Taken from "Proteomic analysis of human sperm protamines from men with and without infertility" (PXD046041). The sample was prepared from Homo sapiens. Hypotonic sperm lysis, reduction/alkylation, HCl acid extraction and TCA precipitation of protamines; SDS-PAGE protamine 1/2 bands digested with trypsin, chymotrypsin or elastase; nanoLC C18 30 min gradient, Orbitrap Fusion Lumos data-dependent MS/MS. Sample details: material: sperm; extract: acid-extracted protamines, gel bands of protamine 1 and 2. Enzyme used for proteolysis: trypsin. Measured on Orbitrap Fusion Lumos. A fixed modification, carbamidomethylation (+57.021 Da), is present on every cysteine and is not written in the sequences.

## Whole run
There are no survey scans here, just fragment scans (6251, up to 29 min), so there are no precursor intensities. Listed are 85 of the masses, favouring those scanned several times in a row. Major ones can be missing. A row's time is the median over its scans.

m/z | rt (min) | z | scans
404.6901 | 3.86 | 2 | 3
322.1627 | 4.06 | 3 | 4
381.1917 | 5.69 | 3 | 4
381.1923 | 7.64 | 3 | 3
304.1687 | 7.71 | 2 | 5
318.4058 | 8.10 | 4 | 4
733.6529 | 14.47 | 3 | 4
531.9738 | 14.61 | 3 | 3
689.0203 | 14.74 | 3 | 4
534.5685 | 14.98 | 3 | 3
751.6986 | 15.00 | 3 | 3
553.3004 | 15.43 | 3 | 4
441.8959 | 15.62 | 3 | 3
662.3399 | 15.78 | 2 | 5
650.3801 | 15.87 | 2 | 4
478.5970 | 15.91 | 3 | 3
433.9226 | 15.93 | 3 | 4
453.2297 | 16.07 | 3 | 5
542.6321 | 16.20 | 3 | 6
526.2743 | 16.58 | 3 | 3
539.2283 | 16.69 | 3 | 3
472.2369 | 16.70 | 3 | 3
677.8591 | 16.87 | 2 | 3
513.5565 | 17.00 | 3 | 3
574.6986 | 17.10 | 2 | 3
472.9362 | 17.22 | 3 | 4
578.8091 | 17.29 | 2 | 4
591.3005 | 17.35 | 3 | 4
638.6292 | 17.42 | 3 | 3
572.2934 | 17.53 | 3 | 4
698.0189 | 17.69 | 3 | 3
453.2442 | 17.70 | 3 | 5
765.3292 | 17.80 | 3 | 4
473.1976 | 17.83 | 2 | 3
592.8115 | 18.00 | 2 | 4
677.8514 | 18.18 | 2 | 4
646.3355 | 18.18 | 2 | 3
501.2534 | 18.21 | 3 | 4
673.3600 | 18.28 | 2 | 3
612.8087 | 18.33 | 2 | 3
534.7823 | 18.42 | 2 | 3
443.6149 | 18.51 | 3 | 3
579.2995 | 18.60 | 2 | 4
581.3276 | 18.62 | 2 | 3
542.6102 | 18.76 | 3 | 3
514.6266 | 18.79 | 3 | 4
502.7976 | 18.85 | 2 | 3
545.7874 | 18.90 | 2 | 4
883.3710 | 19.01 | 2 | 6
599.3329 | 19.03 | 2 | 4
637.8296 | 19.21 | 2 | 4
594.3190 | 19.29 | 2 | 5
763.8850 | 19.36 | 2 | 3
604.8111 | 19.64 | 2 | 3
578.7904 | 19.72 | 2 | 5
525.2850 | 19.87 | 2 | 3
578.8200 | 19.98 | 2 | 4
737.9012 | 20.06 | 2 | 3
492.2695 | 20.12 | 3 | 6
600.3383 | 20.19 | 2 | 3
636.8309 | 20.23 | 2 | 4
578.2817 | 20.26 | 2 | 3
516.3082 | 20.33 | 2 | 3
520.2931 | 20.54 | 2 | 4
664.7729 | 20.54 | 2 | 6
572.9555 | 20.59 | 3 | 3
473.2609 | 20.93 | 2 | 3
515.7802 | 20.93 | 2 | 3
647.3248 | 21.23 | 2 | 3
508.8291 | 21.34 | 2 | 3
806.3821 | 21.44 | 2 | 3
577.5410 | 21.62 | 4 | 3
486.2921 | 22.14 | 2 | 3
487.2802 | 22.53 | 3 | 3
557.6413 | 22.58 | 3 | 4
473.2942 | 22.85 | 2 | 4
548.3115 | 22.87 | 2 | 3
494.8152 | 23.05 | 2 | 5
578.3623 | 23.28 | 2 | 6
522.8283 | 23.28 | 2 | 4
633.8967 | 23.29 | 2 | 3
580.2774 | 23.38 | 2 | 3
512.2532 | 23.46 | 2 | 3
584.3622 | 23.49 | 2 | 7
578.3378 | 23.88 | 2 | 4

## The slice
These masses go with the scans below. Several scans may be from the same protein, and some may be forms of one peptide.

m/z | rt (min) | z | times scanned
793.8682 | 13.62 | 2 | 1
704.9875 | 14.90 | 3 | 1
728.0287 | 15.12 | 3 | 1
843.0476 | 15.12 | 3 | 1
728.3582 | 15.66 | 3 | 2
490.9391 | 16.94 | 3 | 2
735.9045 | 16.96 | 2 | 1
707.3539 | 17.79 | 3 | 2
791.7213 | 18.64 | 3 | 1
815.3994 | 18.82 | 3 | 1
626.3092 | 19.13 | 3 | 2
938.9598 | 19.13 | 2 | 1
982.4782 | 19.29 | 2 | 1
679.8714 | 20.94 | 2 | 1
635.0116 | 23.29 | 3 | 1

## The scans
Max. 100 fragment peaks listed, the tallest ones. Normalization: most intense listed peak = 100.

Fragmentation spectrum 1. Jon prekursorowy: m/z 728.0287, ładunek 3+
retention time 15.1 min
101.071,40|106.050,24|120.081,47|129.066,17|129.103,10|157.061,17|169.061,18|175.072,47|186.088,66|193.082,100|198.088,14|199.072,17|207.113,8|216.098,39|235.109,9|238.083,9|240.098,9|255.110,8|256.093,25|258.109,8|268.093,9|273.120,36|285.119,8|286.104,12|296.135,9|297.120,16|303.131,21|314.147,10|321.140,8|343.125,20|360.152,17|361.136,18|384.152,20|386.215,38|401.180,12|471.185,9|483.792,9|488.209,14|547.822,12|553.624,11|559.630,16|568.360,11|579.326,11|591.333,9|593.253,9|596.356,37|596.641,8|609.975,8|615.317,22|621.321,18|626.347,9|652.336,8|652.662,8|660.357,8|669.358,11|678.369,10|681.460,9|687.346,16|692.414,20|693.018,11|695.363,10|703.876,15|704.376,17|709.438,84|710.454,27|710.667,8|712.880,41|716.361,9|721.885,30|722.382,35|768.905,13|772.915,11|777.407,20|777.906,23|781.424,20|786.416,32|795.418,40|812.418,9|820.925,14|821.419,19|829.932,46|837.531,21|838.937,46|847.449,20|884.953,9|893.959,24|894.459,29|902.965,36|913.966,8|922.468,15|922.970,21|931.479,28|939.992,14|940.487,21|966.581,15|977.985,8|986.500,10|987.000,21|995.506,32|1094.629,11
Possible peptides:
1. QTRPILKEQSSSSFSQGQSS (confidence 99%)
From: Keratin, type I cytoskeletal 16 (KRT16, P08779) (or a close relative), a common contaminant
Explained peaks: a1 (101.071), y1 (106.050), imm. F (120.081), y2-H2O (175.072), internal QG (186.088), y2 (193.082), internal QS-H2O (198.088), internal SF-CO (207.113), internal QS (216.098), internal SF (235.109), internal EQ-H2O (240.098), internal SQG-H2O (255.110), internal EQ (258.109), internal SQG (273.120), y3-H2O (303.131), internal QGQ (314.147), y3 (321.140), y4-H2O (360.152), y4-NH3 (361.136), b3 (386.215), internal SQGQ (401.180), b8++ (483.792), y5-H2O (488.209), b9++ (547.822), a5 (568.360), b5-NH3 (579.326), b10++ (591.333), y6 (593.253), b5 (596.356), b12-H2O++ (669.358), b12++ (678.369), b6-NH3 (692.414), b6 (709.438), b13-H2O++ (712.880), b13++ (721.885), b13++ iso1 (722.382), b14-H2O++ (786.416), b14++ (795.418), b15-H2O++ (829.932), b7 (837.531), b15++ (838.937), b16-H2O++ (893.959), b16-NH3++ (894.459), b16++ (902.965), b17-H2O++ (922.468), b17-NH3++ (922.970), b17++ (931.479), b8 (966.581), b18-H2O++ (986.500), b18-NH3++ (987.000), b18++ (995.506), b9 (1094.629)

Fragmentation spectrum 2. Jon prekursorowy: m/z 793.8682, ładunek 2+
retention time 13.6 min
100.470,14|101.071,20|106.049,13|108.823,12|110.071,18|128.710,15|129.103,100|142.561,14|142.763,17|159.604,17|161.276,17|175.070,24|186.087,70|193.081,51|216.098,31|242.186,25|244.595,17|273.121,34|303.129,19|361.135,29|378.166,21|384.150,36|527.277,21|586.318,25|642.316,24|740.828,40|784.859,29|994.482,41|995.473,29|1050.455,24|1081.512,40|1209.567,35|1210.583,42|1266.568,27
Against scan 1, this peptide measures about 595.34 Da lighter. The peaks in common include scan 1's y1 and y2. Shifted by that mass: that scan's b7 to 242.186 (b2 here).
Possible peptides:
1. LKEQSSSSFSQGQSS (confidence 99%)
From: Keratin, type I cytoskeletal 16 (KRT16, P08779) (or a close relative), a common contaminant
Explained peaks: imm. Q (101.071), y1 (106.049), y2-H2O (175.070), y2 (193.081), b2 (242.186), internal SQG (273.121), y3-H2O (303.129), y4-NH3 (361.135), b5 (586.318), parent-H2O++ (784.859), b9 (994.482), b10 (1081.512), b11 (1209.567)

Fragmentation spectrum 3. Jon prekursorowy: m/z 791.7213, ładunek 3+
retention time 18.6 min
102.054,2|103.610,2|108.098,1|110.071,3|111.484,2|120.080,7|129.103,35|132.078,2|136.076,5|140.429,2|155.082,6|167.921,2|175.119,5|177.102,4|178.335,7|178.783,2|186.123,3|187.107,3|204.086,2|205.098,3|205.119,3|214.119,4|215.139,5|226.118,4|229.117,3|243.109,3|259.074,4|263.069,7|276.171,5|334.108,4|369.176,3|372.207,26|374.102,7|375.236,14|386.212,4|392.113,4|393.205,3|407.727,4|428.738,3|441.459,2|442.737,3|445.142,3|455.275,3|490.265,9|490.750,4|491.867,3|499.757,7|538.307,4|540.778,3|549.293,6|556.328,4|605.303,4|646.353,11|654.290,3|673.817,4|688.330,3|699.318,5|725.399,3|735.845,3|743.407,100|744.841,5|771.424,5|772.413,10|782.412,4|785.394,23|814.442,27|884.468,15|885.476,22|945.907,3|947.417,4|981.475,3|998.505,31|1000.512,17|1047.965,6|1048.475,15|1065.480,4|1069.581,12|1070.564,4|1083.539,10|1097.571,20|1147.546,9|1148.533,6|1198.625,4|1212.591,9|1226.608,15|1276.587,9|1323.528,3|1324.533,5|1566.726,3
Possible peptides:
1. LRGQTGGDVNVEM(ox)DAAPGVDLSR (confidence 99%)
From: Keratin, type I cytoskeletal 16 (KRT16, P08779) (or a close relative), a common contaminant
Explained peaks: imm. E (102.054), internal PG (155.082), y1 (175.119), internal VN-CO (186.123), internal VN (214.119), internal APG (226.118), internal VE (229.117), internal M(ox)D (263.069), internal M(ox)DA (334.108), internal PGVD (369.176), y7++ (372.207), internal EM(ox)D-H2O (374.102), y3 (375.236), internal EM(ox)D (392.113), b8++ (393.205), y8++ (407.727), b9++ (442.737), b4 (455.275), y4 (490.265), b10-H2O++ (490.750), b10++ (499.757), b5-H2O (538.307), b11-NH3++ (540.778), b11++ (549.293), b5 (556.328), b12-NH3++ (605.303), y6 (646.353), y13++ (688.330), y7-H2O (725.399), b14-H2O++ (735.845), y7 (743.407), b14++ (744.841), b8 (785.394), y8 (814.442), b9 (884.468), y9 (885.476), b10-NH3 (981.475), b10 (998.505), y10 (1000.512), a11 (1069.581), b11 (1097.571), y11 (1147.546), a12 (1198.625), y12-CH4SO (1212.591), b12 (1226.608), y12 (1276.587)

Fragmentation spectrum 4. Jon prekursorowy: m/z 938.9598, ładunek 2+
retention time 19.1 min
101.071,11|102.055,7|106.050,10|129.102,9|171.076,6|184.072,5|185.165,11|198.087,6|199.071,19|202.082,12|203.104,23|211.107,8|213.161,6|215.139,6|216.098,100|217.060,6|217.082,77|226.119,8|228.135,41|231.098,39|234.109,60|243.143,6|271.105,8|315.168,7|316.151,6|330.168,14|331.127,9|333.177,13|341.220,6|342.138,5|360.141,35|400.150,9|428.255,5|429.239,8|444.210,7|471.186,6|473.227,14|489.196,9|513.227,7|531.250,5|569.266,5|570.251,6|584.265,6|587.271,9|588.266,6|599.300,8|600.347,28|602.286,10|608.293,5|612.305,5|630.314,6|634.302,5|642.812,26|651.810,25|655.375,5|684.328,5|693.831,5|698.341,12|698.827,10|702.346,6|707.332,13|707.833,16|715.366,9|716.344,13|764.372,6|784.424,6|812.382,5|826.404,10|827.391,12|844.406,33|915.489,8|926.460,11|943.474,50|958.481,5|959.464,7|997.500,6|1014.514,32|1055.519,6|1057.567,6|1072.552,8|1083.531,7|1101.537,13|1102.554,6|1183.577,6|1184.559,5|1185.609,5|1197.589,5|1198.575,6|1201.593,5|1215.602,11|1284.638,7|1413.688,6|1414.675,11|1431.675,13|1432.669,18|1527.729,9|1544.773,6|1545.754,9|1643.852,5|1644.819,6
Possible peptides:
1. TEELNKEVASNSELVQS (confidence 99%)
From: Keratin, type I cytoskeletal 16 (KRT16, P08779) (or a close relative), a common contaminant
Explained peaks: imm. Q (101.071), imm. E (102.055), y1 (106.050), internal SN-H2O (184.072), internal LV-CO (185.165), internal SN (202.082), a2 (203.104), internal LV (213.161), y2-H2O (216.098), y2-NH3 (217.082), internal LN (228.135), b2 (231.098), y2 (234.109), internal NK (243.143), y3-H2O (315.168), y3-NH3 (316.151), internal SEL (330.168), internal NSE (331.127), y3 (333.177), internal LVQ (341.220), b3 (360.141), y4-H2O (428.255), y4-NH3 (429.239), internal NSEL (444.210), b4 (473.227), b5-H2O (569.266), b5-NH3 (570.251), b5 (587.271), b11-H2O++ (599.300), b11++ (608.293), b12-H2O++ (642.812), b12++ (651.810), b6-NH3 (698.341), b13-H2O++ (707.332), b13-NH3++ (707.833), b6 (715.366), b13++ (716.344), b14-NH3++ (764.372), b7-H2O (826.404), b7-NH3 (827.391), b7 (844.406), b8-NH3 (926.460), b8 (943.474), b9-NH3 (997.500), b9 (1014.514), b10-H2O (1083.531), b10 (1101.537), b11-H2O (1197.589), b11-NH3 (1198.575), b11 (1215.602), b13 (1431.675), b13 iso1 (1432.669), b14-NH3 (1527.729), b14 (1544.773)

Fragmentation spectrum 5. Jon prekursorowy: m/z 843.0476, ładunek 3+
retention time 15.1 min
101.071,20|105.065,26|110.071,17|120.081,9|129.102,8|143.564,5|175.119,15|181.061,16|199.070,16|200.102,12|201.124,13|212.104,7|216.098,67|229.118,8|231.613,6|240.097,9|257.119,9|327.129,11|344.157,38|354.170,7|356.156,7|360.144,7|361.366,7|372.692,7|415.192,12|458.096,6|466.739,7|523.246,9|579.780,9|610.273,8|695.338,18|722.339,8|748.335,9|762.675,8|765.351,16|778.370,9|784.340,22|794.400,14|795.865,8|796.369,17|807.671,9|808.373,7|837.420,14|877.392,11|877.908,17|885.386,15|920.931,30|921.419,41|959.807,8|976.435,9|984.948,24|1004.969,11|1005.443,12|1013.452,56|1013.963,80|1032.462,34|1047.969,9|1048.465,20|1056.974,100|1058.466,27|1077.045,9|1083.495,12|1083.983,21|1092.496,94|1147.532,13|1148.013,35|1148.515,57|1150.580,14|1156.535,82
Possible peptides:
1. SQQASGQSYSSREVFTSSSSSSSR (confidence 99%)
From: Keratin, type I cytoskeletal 16 (KRT16, P08779) (or a close relative), a common contaminant
Explained peaks: imm. Q (101.071), imm. F (120.081), y1 (175.119), b2-NH3 (199.070), internal QA (200.102), internal EV-CO (201.124), b2 (216.098), internal EV (229.118), b3-NH3 (327.129), b3 (344.157), b4 (415.192), y5 (523.246), y6 (610.273), b14++ (748.335), y8 (784.340), y15++ (795.865), y16++ (877.392), y9 (885.386), y17++ (920.931), y18-NH3++ (976.435), y18++ (984.948), y19++ (1013.452), y10 (1032.462), y20-H2O++ (1047.969), y20-NH3++ (1048.465), y20++ (1056.974), y21-H2O++ (1083.495), y21-NH3++ (1083.983), y21++ (1092.496), y22-H2O++ (1147.532), y22-NH3++ (1148.013), y22-NH3++ iso1 (1148.515), y22++ (1156.535)

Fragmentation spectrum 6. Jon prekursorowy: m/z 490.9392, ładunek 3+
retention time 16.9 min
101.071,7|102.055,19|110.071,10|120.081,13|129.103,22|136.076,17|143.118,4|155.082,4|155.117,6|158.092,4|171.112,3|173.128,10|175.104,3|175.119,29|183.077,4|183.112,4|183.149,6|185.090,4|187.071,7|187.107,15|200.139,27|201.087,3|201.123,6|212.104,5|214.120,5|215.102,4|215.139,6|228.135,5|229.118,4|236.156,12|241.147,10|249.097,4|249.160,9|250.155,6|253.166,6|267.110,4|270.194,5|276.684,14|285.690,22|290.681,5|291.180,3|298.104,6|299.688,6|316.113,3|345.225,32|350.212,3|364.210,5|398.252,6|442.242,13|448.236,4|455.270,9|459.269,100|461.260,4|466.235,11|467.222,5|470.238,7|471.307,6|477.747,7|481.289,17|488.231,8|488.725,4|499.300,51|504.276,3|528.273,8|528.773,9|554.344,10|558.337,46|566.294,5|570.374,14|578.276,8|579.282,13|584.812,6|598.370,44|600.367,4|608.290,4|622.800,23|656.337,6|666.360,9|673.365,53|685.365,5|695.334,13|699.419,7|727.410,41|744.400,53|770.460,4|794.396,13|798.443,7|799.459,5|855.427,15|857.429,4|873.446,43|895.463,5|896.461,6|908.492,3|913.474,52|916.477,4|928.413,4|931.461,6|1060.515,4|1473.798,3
Possible peptides:
1. LRQTVEADVNGLR (confidence 99%)
From: Keratin, type I cytoskeletal 16 (KRT16, P08779) (or a close relative), a common contaminant
Explained peaks: imm. Q (101.071), imm. E (102.055), internal GL-CO (143.118), y1-NH3 (158.092), internal GL (171.112), internal TV-CO (173.128), y1 (175.119), internal EA-H2O (183.077), internal TV-H2O (183.112), internal AD (187.071), internal DV-CO (187.107), internal EA (201.087), internal TV (201.123), internal VN (214.120), internal DV (215.102), internal VE (229.118), b4-H2O++ (241.147), b4++ (250.155), b2-NH3 (253.166), b2 (270.194), b5-H2O++ (290.681), internal EAD-H2O (298.104), b5++ (299.688), internal EAD (316.113), y3 (345.225), b6++ (364.210), b3 (398.252), y4-NH3 (442.242), b8-H2O++ (448.236), y4 (459.269), a4 (471.307), b4-H2O (481.289), b4 (499.300), y10-NH3++ (528.773), y5 (558.337), a5 (570.374), b5 (598.370), y6-NH3 (656.337), y6 (673.365), a6 (699.419), b6 (727.410), y7 (744.400), b7 (798.443), y8-H2O (855.427), y8 (873.446), b8-H2O (895.463), b8 (913.474)

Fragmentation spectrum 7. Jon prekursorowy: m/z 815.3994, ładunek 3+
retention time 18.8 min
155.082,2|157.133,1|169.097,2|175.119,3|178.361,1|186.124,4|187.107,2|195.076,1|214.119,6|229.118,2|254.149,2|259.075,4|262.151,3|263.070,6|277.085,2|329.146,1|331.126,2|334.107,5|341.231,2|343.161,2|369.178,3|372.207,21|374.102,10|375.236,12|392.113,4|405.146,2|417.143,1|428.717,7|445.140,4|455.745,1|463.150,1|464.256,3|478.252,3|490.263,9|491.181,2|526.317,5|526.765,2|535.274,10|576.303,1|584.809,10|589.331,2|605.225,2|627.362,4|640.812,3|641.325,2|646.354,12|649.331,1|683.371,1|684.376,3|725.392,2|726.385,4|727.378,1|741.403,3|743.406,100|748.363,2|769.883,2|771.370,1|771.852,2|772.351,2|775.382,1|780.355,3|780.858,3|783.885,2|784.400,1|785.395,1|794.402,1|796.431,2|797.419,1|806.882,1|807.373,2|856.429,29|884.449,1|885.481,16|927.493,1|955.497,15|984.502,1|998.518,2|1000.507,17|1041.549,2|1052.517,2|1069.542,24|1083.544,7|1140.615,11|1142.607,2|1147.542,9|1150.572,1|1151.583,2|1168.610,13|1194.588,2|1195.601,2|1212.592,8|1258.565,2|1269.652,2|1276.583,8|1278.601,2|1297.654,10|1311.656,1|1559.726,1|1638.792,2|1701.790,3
Compared with scan 3, this peptide measures about 71.03 Da heavier. The peaks in common include that scan's y4, y6, y7, y7++, y9, y10, y11 and y12. Shifted by that mass, divided by the ion's charge: scan 3's b5 to 627.362 (b6 here), b8 to 856.429 (b9 here), b8++ to 428.717 (b9++ here), b9 to 955.497 (b10 here), b9++ to 478.252 (b10++ here).
Possible peptides:
1. ALRGQTGGDVNVEM(ox)DAAPGVDLSR (confidence 99%)
From: Keratin, type I cytoskeletal 16 (KRT16, P08779) (or a close relative), a common contaminant
Explained peaks: internal PG (155.082), a2 (157.133), internal AP (169.097), y1 (175.119), internal VN-CO (186.124), internal VN (214.119), internal VE (229.118), internal PGV (254.149), internal EM(ox)-H2O (259.075), y2 (262.151), internal M(ox)D (263.070), internal EM(ox) (277.085), internal DVN (329.146), internal TGGD (331.126), internal M(ox)DA (334.107), b3 (341.231), internal NVE (343.161), internal PGVD (369.178), y7++ (372.207), internal EM(ox)D-H2O (374.102), y3 (375.236), internal EM(ox)D (392.113), internal M(ox)DAA (405.146), b9++ (428.717), internal EM(ox)DA (463.150), b10++ (478.252), y4 (490.263), internal VEM(ox)D (491.181), b11-NH3++ (526.765), b11++ (535.274), b12++ (584.809), y5 (589.331), b6 (627.362), b13-NH3++ (640.812), y6 (646.354), b13++ (649.331), b7 (684.376), y7-H2O (725.392), y7-NH3 (726.385), b8 (741.403), y7 (743.406), b15-NH3++ (771.852), b15-NH3++ iso1 (772.351), b15++ (780.355), b15++ iso1 (780.858), y8-H2O (796.431), y8-NH3 (797.419), b16-H2O++ (806.882), b16-NH3++ (807.373), b9 (856.429), y9 (885.481), b10 (955.497), y10 (1000.507), a11 (1041.549), b11-NH3 (1052.517), b11 (1069.542), y11-CH4SO (1083.544), a12 (1140.615), y11 (1147.542), b12-NH3 (1151.583), b12 (1168.610), y12-CH4SO (1212.592), y12-H2O (1258.565), a13 (1269.652), y12 (1276.583), b13 (1297.654), y13-CH4SO (1311.656), b15 (1559.726), b17 (1701.790)

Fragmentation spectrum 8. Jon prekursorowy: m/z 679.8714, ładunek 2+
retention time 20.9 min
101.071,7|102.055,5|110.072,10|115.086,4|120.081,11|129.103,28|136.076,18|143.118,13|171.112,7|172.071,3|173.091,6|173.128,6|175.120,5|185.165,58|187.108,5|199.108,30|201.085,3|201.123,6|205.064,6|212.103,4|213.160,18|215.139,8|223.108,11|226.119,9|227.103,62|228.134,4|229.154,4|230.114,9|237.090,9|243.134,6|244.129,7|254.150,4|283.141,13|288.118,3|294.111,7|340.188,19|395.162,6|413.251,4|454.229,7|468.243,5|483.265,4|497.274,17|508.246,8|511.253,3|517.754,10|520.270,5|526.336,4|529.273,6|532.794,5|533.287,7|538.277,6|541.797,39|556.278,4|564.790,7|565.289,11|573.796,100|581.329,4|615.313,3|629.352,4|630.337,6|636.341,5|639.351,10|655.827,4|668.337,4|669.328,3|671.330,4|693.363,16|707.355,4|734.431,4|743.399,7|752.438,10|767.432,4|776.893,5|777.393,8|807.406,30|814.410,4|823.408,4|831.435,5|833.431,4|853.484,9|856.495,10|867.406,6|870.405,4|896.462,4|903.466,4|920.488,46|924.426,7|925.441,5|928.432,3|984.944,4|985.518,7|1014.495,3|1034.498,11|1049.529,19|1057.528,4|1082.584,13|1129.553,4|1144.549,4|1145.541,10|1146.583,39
Possible peptides:
1. VIPELNGKLTGM(ox)A (confidence 99%)
From: Glyceraldehyde-3-phosphate dehydrogenase (GAPDH, P04406)
Explained peaks: imm. E (102.055), y2-CH4SO (173.091), a2 (185.165), b2 (213.160), y3-CH4SO (230.114), y2 (237.090), y3 (294.111), internal IPE (340.188), y4 (395.162), internal LNGK (413.251), internal PELN (454.229), y5 (508.246), internal PELNG (511.253), y11-CH4SO++ (541.797), y11-H2O++ (564.790), y11-NH3++ (565.289), y11++ (573.796), y12++ (630.337), y6 (636.341), internal PELNGK (639.351), y7 (693.363), y8 (807.406), y9-CH4SO (856.495), y9-NH3 (903.466), y9 (920.488), y10 (1049.529), y11-CH4SO (1082.584), y11-NH3 (1129.553), y11 (1146.583)

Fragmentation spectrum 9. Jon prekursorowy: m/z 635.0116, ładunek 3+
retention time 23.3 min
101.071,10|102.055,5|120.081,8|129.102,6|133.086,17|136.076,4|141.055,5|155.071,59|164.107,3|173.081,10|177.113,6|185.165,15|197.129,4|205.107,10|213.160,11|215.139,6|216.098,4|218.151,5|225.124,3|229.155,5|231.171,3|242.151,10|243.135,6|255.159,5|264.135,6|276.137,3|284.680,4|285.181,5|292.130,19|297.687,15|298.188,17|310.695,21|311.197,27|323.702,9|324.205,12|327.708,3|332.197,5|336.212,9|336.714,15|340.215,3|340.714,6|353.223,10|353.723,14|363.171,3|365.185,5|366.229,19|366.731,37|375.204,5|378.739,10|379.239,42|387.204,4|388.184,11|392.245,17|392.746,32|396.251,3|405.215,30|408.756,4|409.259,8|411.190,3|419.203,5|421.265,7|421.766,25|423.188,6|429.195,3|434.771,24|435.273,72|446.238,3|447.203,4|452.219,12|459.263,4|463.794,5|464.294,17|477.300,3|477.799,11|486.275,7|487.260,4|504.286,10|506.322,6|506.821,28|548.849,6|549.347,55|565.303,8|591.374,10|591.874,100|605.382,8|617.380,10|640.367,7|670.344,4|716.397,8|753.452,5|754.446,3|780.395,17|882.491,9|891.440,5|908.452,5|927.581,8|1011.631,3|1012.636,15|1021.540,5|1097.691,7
Possible peptides:
1. VLQGLEIELQSQLSM(ox)KA (confidence 90%)
From: Keratin, type I cytoskeletal 16 (KRT16, P08779) (or a close relative), a common contaminant
Explained peaks: imm. Q (101.071), imm. E (102.055), a2 (185.165), b2 (213.160), y2 (218.151), y3 (365.185), y4 (452.219), y5 (565.303), b6 (640.367), y7-CH4SO (716.397), b7 (753.452), y7 (780.395), b8 (882.491), y8 (908.452), y9 (1021.540)

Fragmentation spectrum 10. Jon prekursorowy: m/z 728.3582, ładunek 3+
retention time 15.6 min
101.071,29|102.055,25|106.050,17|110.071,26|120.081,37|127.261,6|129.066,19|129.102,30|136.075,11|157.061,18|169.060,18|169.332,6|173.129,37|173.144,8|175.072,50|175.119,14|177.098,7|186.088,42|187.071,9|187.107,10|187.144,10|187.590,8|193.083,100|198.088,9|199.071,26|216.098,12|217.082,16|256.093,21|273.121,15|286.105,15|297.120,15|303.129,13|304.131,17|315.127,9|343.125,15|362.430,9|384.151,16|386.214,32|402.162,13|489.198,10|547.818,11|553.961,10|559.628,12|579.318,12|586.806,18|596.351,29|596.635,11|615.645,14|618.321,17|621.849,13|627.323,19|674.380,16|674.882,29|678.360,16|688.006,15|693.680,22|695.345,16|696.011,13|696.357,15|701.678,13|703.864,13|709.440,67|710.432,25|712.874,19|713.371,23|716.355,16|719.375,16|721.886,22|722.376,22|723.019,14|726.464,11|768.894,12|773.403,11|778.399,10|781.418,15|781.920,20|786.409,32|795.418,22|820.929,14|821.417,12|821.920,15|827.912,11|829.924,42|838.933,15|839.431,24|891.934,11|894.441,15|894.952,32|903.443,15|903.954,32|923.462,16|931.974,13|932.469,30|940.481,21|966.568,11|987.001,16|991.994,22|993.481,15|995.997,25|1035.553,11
Compared with scan 1, this peptide measures about 0.99 Da heavier. Recurring here: scan 1's b8, b9++, b12++, b13++, b14++, b15++, y1 and y2. Moved by the same mass, divided by the ion's charge: scan 1's b16++ to 903.443, b17++ to 931.974, b18++ to 995.997.
Possible peptides:
1. QTRPILKEQSSSSFSQ(deam)GQSS (confidence 95%)
From: Keratin, type I cytoskeletal 16 (KRT16, P08779) (or a close relative), a common contaminant
Explained peaks: a1 (101.071), imm. E (102.055), y1 (106.050), imm. F (120.081), y2-H2O (175.072), y2 (193.083), internal GQS (273.121), y3-H2O (303.129), internal Q(deam)GQ (315.127), b3 (386.214), internal SQ(deam)GQ (402.162), y5-H2O (489.198), b9++ (547.818), b5-NH3 (579.318), b5 (596.351), b12++ (678.360), b6 (709.440), b13-H2O++ (712.874), b13-NH3++ (713.371), b13++ (721.886), b14-H2O++ (786.409), b14++ (795.418), b15-H2O++ (829.924), b15++ (838.933), b15++ iso1 (839.431), b16-H2O++ (894.441), b16-NH3++ (894.952), b16++ (903.443), b17-NH3++ (923.462), b17++ (931.974), b8 (966.568), b18-H2O++ (987.001), b18++ (995.997)

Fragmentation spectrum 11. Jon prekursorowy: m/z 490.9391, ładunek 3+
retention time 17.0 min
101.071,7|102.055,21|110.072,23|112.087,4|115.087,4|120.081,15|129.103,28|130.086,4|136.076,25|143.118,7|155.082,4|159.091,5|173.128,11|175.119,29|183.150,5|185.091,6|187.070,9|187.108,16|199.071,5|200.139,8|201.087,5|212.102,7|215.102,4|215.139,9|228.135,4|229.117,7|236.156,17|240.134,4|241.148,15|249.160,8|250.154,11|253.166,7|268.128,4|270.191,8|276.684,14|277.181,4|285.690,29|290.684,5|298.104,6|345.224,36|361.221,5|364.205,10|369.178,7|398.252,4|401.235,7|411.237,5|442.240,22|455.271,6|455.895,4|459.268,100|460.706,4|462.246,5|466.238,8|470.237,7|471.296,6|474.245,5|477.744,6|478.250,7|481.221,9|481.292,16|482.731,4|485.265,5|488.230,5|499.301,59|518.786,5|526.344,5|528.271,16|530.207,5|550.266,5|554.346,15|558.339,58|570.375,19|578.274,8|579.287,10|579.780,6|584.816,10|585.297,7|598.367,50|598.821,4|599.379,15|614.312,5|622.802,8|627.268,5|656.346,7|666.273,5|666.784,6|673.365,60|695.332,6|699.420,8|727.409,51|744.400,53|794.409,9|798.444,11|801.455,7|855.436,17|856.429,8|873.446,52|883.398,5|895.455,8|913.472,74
The same precursor as scan 6 and at about the same time. Recurring here: scan 6's b8, y1, y3, y4, y5, y6, y7 and y8.
Possible peptides:
1. LRQTVEADVNGLR (confidence 99%)
From: Keratin, type I cytoskeletal 16 (KRT16, P08779) (or a close relative), a common contaminant
Explained peaks: imm. Q (101.071), imm. E (102.055), imm. R-NH3 (112.087), y1 (175.119), internal AD (187.070), internal DV-CO (187.108), internal EA (201.087), internal DV (215.102), internal VE (229.117), b4-H2O++ (241.148), b4++ (250.154), b2-NH3 (253.166), b2 (270.191), b5-H2O++ (290.684), y3 (345.224), b6++ (364.205), b3 (398.252), y4-NH3 (442.240), y4 (459.268), y9-NH3++ (478.250), b4-H2O (481.292), parent-NH3+++ (485.265), b4 (499.301), y10-H2O++ (528.271), y5 (558.339), a5 (570.375), b5 (598.367), y6-NH3 (656.346), y6 (673.365), a6 (699.420), b6 (727.409), y7 (744.400), b7 (798.444), y8-H2O (855.436), y8-NH3 (856.429), y8 (873.446), b8-H2O (895.455), b8 (913.472)

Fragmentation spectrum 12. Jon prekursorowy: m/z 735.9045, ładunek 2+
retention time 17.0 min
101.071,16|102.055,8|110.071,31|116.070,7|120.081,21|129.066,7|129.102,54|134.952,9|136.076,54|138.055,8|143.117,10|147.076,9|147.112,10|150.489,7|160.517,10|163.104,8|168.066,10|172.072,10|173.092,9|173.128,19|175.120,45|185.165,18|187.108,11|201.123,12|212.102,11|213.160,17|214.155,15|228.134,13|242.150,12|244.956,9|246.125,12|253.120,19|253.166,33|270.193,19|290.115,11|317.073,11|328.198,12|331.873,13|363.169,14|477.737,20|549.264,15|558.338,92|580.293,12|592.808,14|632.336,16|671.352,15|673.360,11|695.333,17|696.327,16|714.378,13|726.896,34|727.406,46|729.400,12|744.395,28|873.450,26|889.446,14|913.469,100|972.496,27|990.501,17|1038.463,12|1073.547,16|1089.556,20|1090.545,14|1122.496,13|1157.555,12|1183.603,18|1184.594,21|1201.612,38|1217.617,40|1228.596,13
Same neutral mass as scan 11, at another charge and at about the same time. Recurring here: scan 11's b2, b6, b8, y1, y5, y6, y7 and y8.
Possible peptides:
1. LRQTVEADVNGLR (confidence 99%)
From: Keratin, type I cytoskeletal 16 (KRT16, P08779) (or a close relative), a common contaminant
Explained peaks: imm. Q (101.071), imm. E (102.055), internal NG (172.072), internal TV-CO (173.128), y1 (175.120), internal TV (201.123), b2-NH3 (253.166), b2 (270.193), y3-NH3 (328.198), y5 (558.338), y11-NH3++ (592.808), y6 (673.360), parent-H2O++ (726.896), b6 (727.406), y7 (744.395), y8 (873.450), b8 (913.469), y9 (972.496), y10 (1073.547), b11 (1183.603), y11-NH3 (1184.594), y11 (1201.612)

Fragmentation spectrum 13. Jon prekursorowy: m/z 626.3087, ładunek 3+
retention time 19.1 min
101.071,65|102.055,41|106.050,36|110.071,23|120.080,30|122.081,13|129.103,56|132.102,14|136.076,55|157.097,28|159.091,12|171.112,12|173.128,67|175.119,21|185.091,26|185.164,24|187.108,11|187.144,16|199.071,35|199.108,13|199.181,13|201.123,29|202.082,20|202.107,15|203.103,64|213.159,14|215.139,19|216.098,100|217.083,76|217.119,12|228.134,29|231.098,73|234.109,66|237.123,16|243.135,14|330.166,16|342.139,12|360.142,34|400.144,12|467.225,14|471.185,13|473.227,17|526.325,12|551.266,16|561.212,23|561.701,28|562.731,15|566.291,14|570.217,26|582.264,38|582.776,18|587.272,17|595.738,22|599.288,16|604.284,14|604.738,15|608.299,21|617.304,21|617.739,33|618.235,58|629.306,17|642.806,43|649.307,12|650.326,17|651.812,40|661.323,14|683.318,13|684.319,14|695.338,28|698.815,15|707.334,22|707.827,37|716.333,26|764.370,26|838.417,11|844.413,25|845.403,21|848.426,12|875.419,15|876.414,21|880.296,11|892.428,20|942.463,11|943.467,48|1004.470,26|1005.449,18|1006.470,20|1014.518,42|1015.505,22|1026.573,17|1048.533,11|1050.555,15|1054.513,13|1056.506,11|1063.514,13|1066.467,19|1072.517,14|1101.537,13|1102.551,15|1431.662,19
Same neutral mass as scan 4, in a different charge state and at about the same time. The peaks in common include that scan's b9, b10, b11++, b12++, b13, b13++, y1 and y2.
Possible peptides:
1. TEELNKEVASNSELVQS (confidence 99%)
From: Keratin, type I cytoskeletal 16 (KRT16, P08779) (or a close relative), a common contaminant
Explained peaks: imm. Q (101.071), imm. E (102.055), y1 (106.050), a2 (203.103), y2-H2O (216.098), y2-NH3 (217.083), b2 (231.098), y2 (234.109), internal SEL (330.166), b3 (360.142), b4 (473.227), b5 (587.272), b11-H2O++ (599.288), b11++ (608.299), b12-H2O++ (642.806), b12++ (651.812), b13-H2O++ (707.334), b13-NH3++ (707.827), b13++ (716.333), b14-NH3++ (764.370), b7 (844.413), y8-H2O (845.403), b8 (943.467), b9 (1014.518), y10-H2O (1015.505), b10 (1101.537), b13 (1431.662)

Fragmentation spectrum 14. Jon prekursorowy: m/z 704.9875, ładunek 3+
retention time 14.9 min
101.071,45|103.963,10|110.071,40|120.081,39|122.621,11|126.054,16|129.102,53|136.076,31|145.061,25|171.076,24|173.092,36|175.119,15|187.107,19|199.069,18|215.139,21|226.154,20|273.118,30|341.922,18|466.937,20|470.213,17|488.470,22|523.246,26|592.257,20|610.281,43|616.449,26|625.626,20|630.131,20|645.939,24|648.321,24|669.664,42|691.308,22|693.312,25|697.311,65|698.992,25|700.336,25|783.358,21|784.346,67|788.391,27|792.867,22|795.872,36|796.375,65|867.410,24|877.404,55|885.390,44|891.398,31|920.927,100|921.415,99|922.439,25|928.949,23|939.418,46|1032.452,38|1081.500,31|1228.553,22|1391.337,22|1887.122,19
Compared with scan 5, the neutral mass is about 414.18 Da lighter. Recurring here: scan 5's y5, y6, y8, y9, y10, y15++, y16++ and y17++.
Possible peptides:
1. SGQSYSSREVFTSSSSSSSR (confidence 99%)
From: Keratin, type I cytoskeletal 16 (KRT16, P08779) (or a close relative), a common contaminant
Explained peaks: imm. Q (101.071), imm. F (120.081), imm. Y (136.076), b2 (145.061), y1 (175.119), b3 (273.118), y5 (523.246), y6 (610.281), y7 (697.311), parent-H2O+++ (698.992), y13-NH3++ (700.336), y8 (784.346), y15++ (795.872), y15++ iso1 (796.375), y16++ (877.404), y9 (885.390), y17++ (920.927), y10 (1032.452), b10 (1081.500), b11 (1228.553)

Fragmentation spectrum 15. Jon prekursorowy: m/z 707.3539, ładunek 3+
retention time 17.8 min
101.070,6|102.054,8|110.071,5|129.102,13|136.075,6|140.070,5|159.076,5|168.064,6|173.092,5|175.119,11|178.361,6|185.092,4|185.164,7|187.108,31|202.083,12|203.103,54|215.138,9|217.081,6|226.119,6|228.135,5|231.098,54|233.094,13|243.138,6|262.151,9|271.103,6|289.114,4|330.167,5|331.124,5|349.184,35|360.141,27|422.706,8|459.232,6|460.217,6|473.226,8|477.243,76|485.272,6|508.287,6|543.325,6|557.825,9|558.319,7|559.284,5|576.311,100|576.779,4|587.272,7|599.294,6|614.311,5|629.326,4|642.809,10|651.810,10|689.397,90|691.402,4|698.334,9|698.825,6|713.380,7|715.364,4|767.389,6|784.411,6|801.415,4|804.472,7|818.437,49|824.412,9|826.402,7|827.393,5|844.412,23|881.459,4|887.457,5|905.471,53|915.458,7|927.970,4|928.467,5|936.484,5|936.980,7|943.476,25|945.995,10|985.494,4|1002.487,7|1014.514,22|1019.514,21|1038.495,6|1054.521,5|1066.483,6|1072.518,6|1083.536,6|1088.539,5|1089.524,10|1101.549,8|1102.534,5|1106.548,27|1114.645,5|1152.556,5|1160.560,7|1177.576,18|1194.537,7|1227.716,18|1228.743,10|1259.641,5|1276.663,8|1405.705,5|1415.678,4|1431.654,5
Against scan 4, this peptide measures about 243.13 Da heavier. The peaks in common include scan 4's b5, b6, b7, b8, b9, b10, b12++ and b13. Moved by the same mass: that scan's y1 to 349.184 (y3 here), y2 to 477.243 (y4 here), y3 to 576.311 (y5 here).
Possible peptides:
1. TEELNKEVASNSELVQSSR (confidence 99%)
From: Keratin, type I cytoskeletal 16 (KRT16, P08779) (or a close relative), a common contaminant
Explained peaks: imm. Q (101.070), imm. E (102.054), internal AS (159.076), y1 (175.119), internal SN (202.083), a2 (203.103), internal SE (217.081), internal LN (228.135), b2 (231.098), y2 (262.151), internal SNS-H2O (271.103), internal SNS (289.114), internal SEL (330.167), internal NSE (331.124), y3 (349.184), b3 (360.141), b7++ (422.706), y4-H2O (459.232), y4-NH3 (460.217), b4 (473.226), y4 (477.243), internal ELNK (485.272), y5-NH3 (559.284), y5 (576.311), b5 (587.272), b11-H2O++ (599.294), b12-H2O++ (642.809), b12++ (651.810), y6 (689.397), b6-NH3 (698.334), b6 (715.364), y7-NH3 (801.415), y7 (818.437), y15++ (824.412), b7-H2O (826.402), b7 (844.412), y8-H2O (887.457), y8 (905.471), y17-H2O++ (936.484), y17-NH3++ (936.980), b8 (943.476), y9-NH3 (1002.487), b9 (1014.514), y9 (1019.514), b10-H2O (1083.536), y10-H2O (1088.539), y10-NH3 (1089.524), b10 (1101.549), y10 (1106.548), y11-NH3 (1160.560), y11 (1177.576), y12 (1276.663), y13 (1405.705), b13 (1431.654)

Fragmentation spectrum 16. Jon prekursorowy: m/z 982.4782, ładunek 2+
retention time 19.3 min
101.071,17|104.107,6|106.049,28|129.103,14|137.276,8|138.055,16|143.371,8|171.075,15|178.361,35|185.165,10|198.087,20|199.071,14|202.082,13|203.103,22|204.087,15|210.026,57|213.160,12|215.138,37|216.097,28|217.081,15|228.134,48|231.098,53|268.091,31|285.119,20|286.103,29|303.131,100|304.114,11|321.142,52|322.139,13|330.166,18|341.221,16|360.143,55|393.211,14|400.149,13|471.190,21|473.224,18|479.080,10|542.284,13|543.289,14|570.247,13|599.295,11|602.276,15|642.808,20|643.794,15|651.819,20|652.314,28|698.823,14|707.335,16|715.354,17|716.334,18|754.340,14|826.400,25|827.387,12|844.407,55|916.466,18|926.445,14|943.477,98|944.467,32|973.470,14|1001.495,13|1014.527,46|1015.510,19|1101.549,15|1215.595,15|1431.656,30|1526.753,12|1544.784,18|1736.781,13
Against scan 4, this peptide measures about 87.04 Da heavier. The peaks in common include that scan's b8, b9, b10, b11, b12++, b13, b13++ and y1. Shifted by that mass: that scan's y2 to 321.142 (y3 here).
Possible peptides:
1. TEELNKEVASNSELVQSS (confidence 98%)
From: Keratin, type I cytoskeletal 16 (KRT16, P08779) (or a close relative), a common contaminant
Explained peaks: imm. Q (101.071), y1 (106.049), internal LV-CO (185.165), internal QS-H2O (198.087), internal SE-H2O (199.071), internal SN (202.082), a2 (203.103), internal LV (213.160), internal QS (216.097), internal SE (217.081), internal LN (228.134), b2 (231.098), y3-H2O (303.131), y3-NH3 (304.114), y3 (321.142), internal SEL (330.166), internal LVQ (341.221), b3 (360.143), b4 (473.224), b5-NH3 (570.247), b11-H2O++ (599.295), b12-H2O++ (642.808), b12++ (651.819), b13-H2O++ (707.335), b6 (715.354), b13++ (716.334), b7-H2O (826.400), b7-NH3 (827.387), b7 (844.407), b8-NH3 (926.445), b8 (943.477), parent-H2O++ (973.470), b9 (1014.527), b10 (1101.549), b11 (1215.595), b13 (1431.656), b14-H2O (1526.753)

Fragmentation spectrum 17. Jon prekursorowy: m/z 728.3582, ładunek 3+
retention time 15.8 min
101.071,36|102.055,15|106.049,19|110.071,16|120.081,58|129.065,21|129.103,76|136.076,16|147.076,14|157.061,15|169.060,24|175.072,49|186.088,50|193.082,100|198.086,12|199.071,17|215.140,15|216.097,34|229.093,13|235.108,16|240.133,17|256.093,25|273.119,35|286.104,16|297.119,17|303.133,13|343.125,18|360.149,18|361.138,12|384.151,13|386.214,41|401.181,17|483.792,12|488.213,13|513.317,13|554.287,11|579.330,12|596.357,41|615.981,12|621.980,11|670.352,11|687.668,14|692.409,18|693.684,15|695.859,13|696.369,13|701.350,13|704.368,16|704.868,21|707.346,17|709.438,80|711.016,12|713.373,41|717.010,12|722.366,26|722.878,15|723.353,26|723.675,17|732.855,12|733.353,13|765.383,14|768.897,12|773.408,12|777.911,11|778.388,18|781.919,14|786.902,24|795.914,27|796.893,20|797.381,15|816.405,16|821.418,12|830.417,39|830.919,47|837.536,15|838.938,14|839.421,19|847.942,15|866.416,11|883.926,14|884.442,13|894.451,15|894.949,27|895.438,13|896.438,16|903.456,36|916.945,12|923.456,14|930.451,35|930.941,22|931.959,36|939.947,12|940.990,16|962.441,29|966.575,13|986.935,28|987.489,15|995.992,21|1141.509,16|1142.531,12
The same precursor as scan 10 and at about the same time. A modification may sit on another residue here, which would move the fragments between the two sites. The peaks in common include that scan's b5, b6, b8, b16++, b17++, b18++, y1 and y2.
Possible peptides:
1. QTRPILKEQ(deam)SSSSFSQGQSS (confidence 85%)
From: Keratin, type I cytoskeletal 16 (KRT16, P08779) (or a close relative), a common contaminant
Explained peaks: a1 (101.071), imm. E (102.055), y1 (106.049), imm. F (120.081), y2-H2O (175.072), internal QG (186.088), y2 (193.082), internal SQ-H2O (198.086), internal SQ (216.097), internal SF (235.108), internal SQG (273.119), y3-H2O (303.133), y4-H2O (360.149), y4-NH3 (361.138), b3 (386.214), internal SQGQ (401.181), b8++ (483.792), y5-H2O (488.213), b5-NH3 (579.330), b5 (596.357), b12-NH3++ (670.352), b6-NH3 (692.409), b6 (709.438), b13-H2O++ (713.373), b13++ (722.366), b14-H2O++ (786.902), b14++ (795.914), b15-H2O++ (830.417), b15-NH3++ (830.919), b7 (837.536), b15++ (839.421), b16-H2O++ (894.451), b16-NH3++ (894.949), b16++ (903.456), b17-NH3++ (923.456), b17++ (931.959), b8 (966.575), b18-NH3++ (987.489), b18++ (995.992)

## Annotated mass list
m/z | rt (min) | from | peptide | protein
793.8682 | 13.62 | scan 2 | LKEQSSSSFSQGQSS | KRT16 (or a close relative), a contaminant
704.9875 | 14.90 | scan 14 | SGQSYSSREVFTSSSSSSSR | KRT16 (or a close relative), a contaminant
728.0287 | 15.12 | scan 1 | QTRPILKEQSSSSFSQGQSS | KRT16 (or a close relative), a contaminant
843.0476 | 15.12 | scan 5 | SQQASGQSYSSREVFTSSSSSSSR | KRT16 (or a close relative), a contaminant
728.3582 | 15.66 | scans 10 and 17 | QTRPILKEQSSSSFSQ(deam)GQSS | KRT16 (or a close relative), a contaminant
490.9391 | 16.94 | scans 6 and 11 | LRQTVEADVNGLR | KRT16 (or a close relative), a contaminant
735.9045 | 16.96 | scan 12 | LRQTVEADVNGLR | KRT16 (or a close relative), a contaminant
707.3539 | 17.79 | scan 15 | TEELNKEVASNSELVQSSR | KRT16 (or a close relative), a contaminant
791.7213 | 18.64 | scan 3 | LRGQTGGDVNVEM(ox)DAAPGVDLSR | KRT16 (or a close relative), a contaminant
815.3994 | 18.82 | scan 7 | ALRGQTGGDVNVEM(ox)DAAPGVDLSR | KRT16 (or a close relative), a contaminant
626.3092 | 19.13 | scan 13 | TEELNKEVASNSELVQS | KRT16 (or a close relative), a contaminant
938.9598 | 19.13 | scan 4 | TEELNKEVASNSELVQS | KRT16 (or a close relative), a contaminant
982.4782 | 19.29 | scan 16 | TEELNKEVASNSELVQSS | KRT16 (or a close relative), a contaminant
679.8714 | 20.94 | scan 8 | VIPELNGKLTGM(ox)A | GAPDH
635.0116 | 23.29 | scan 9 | VLQGLEIELQSQLSM(ox)KA | KRT16 (or a close relative), a contaminant

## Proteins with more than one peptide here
- Scans 1, 2, 3, 4, 5, 6, 7, 9, 10, 11, 12, 13, 14, 15, 16 and 17: 11 peptides of Keratin, type I cytoskeletal 16 (KRT16, P08779), a common contaminant. These scans cover residues 212-224, 261-284, 312-330, 339-355 and 430-473 of its 473 residues.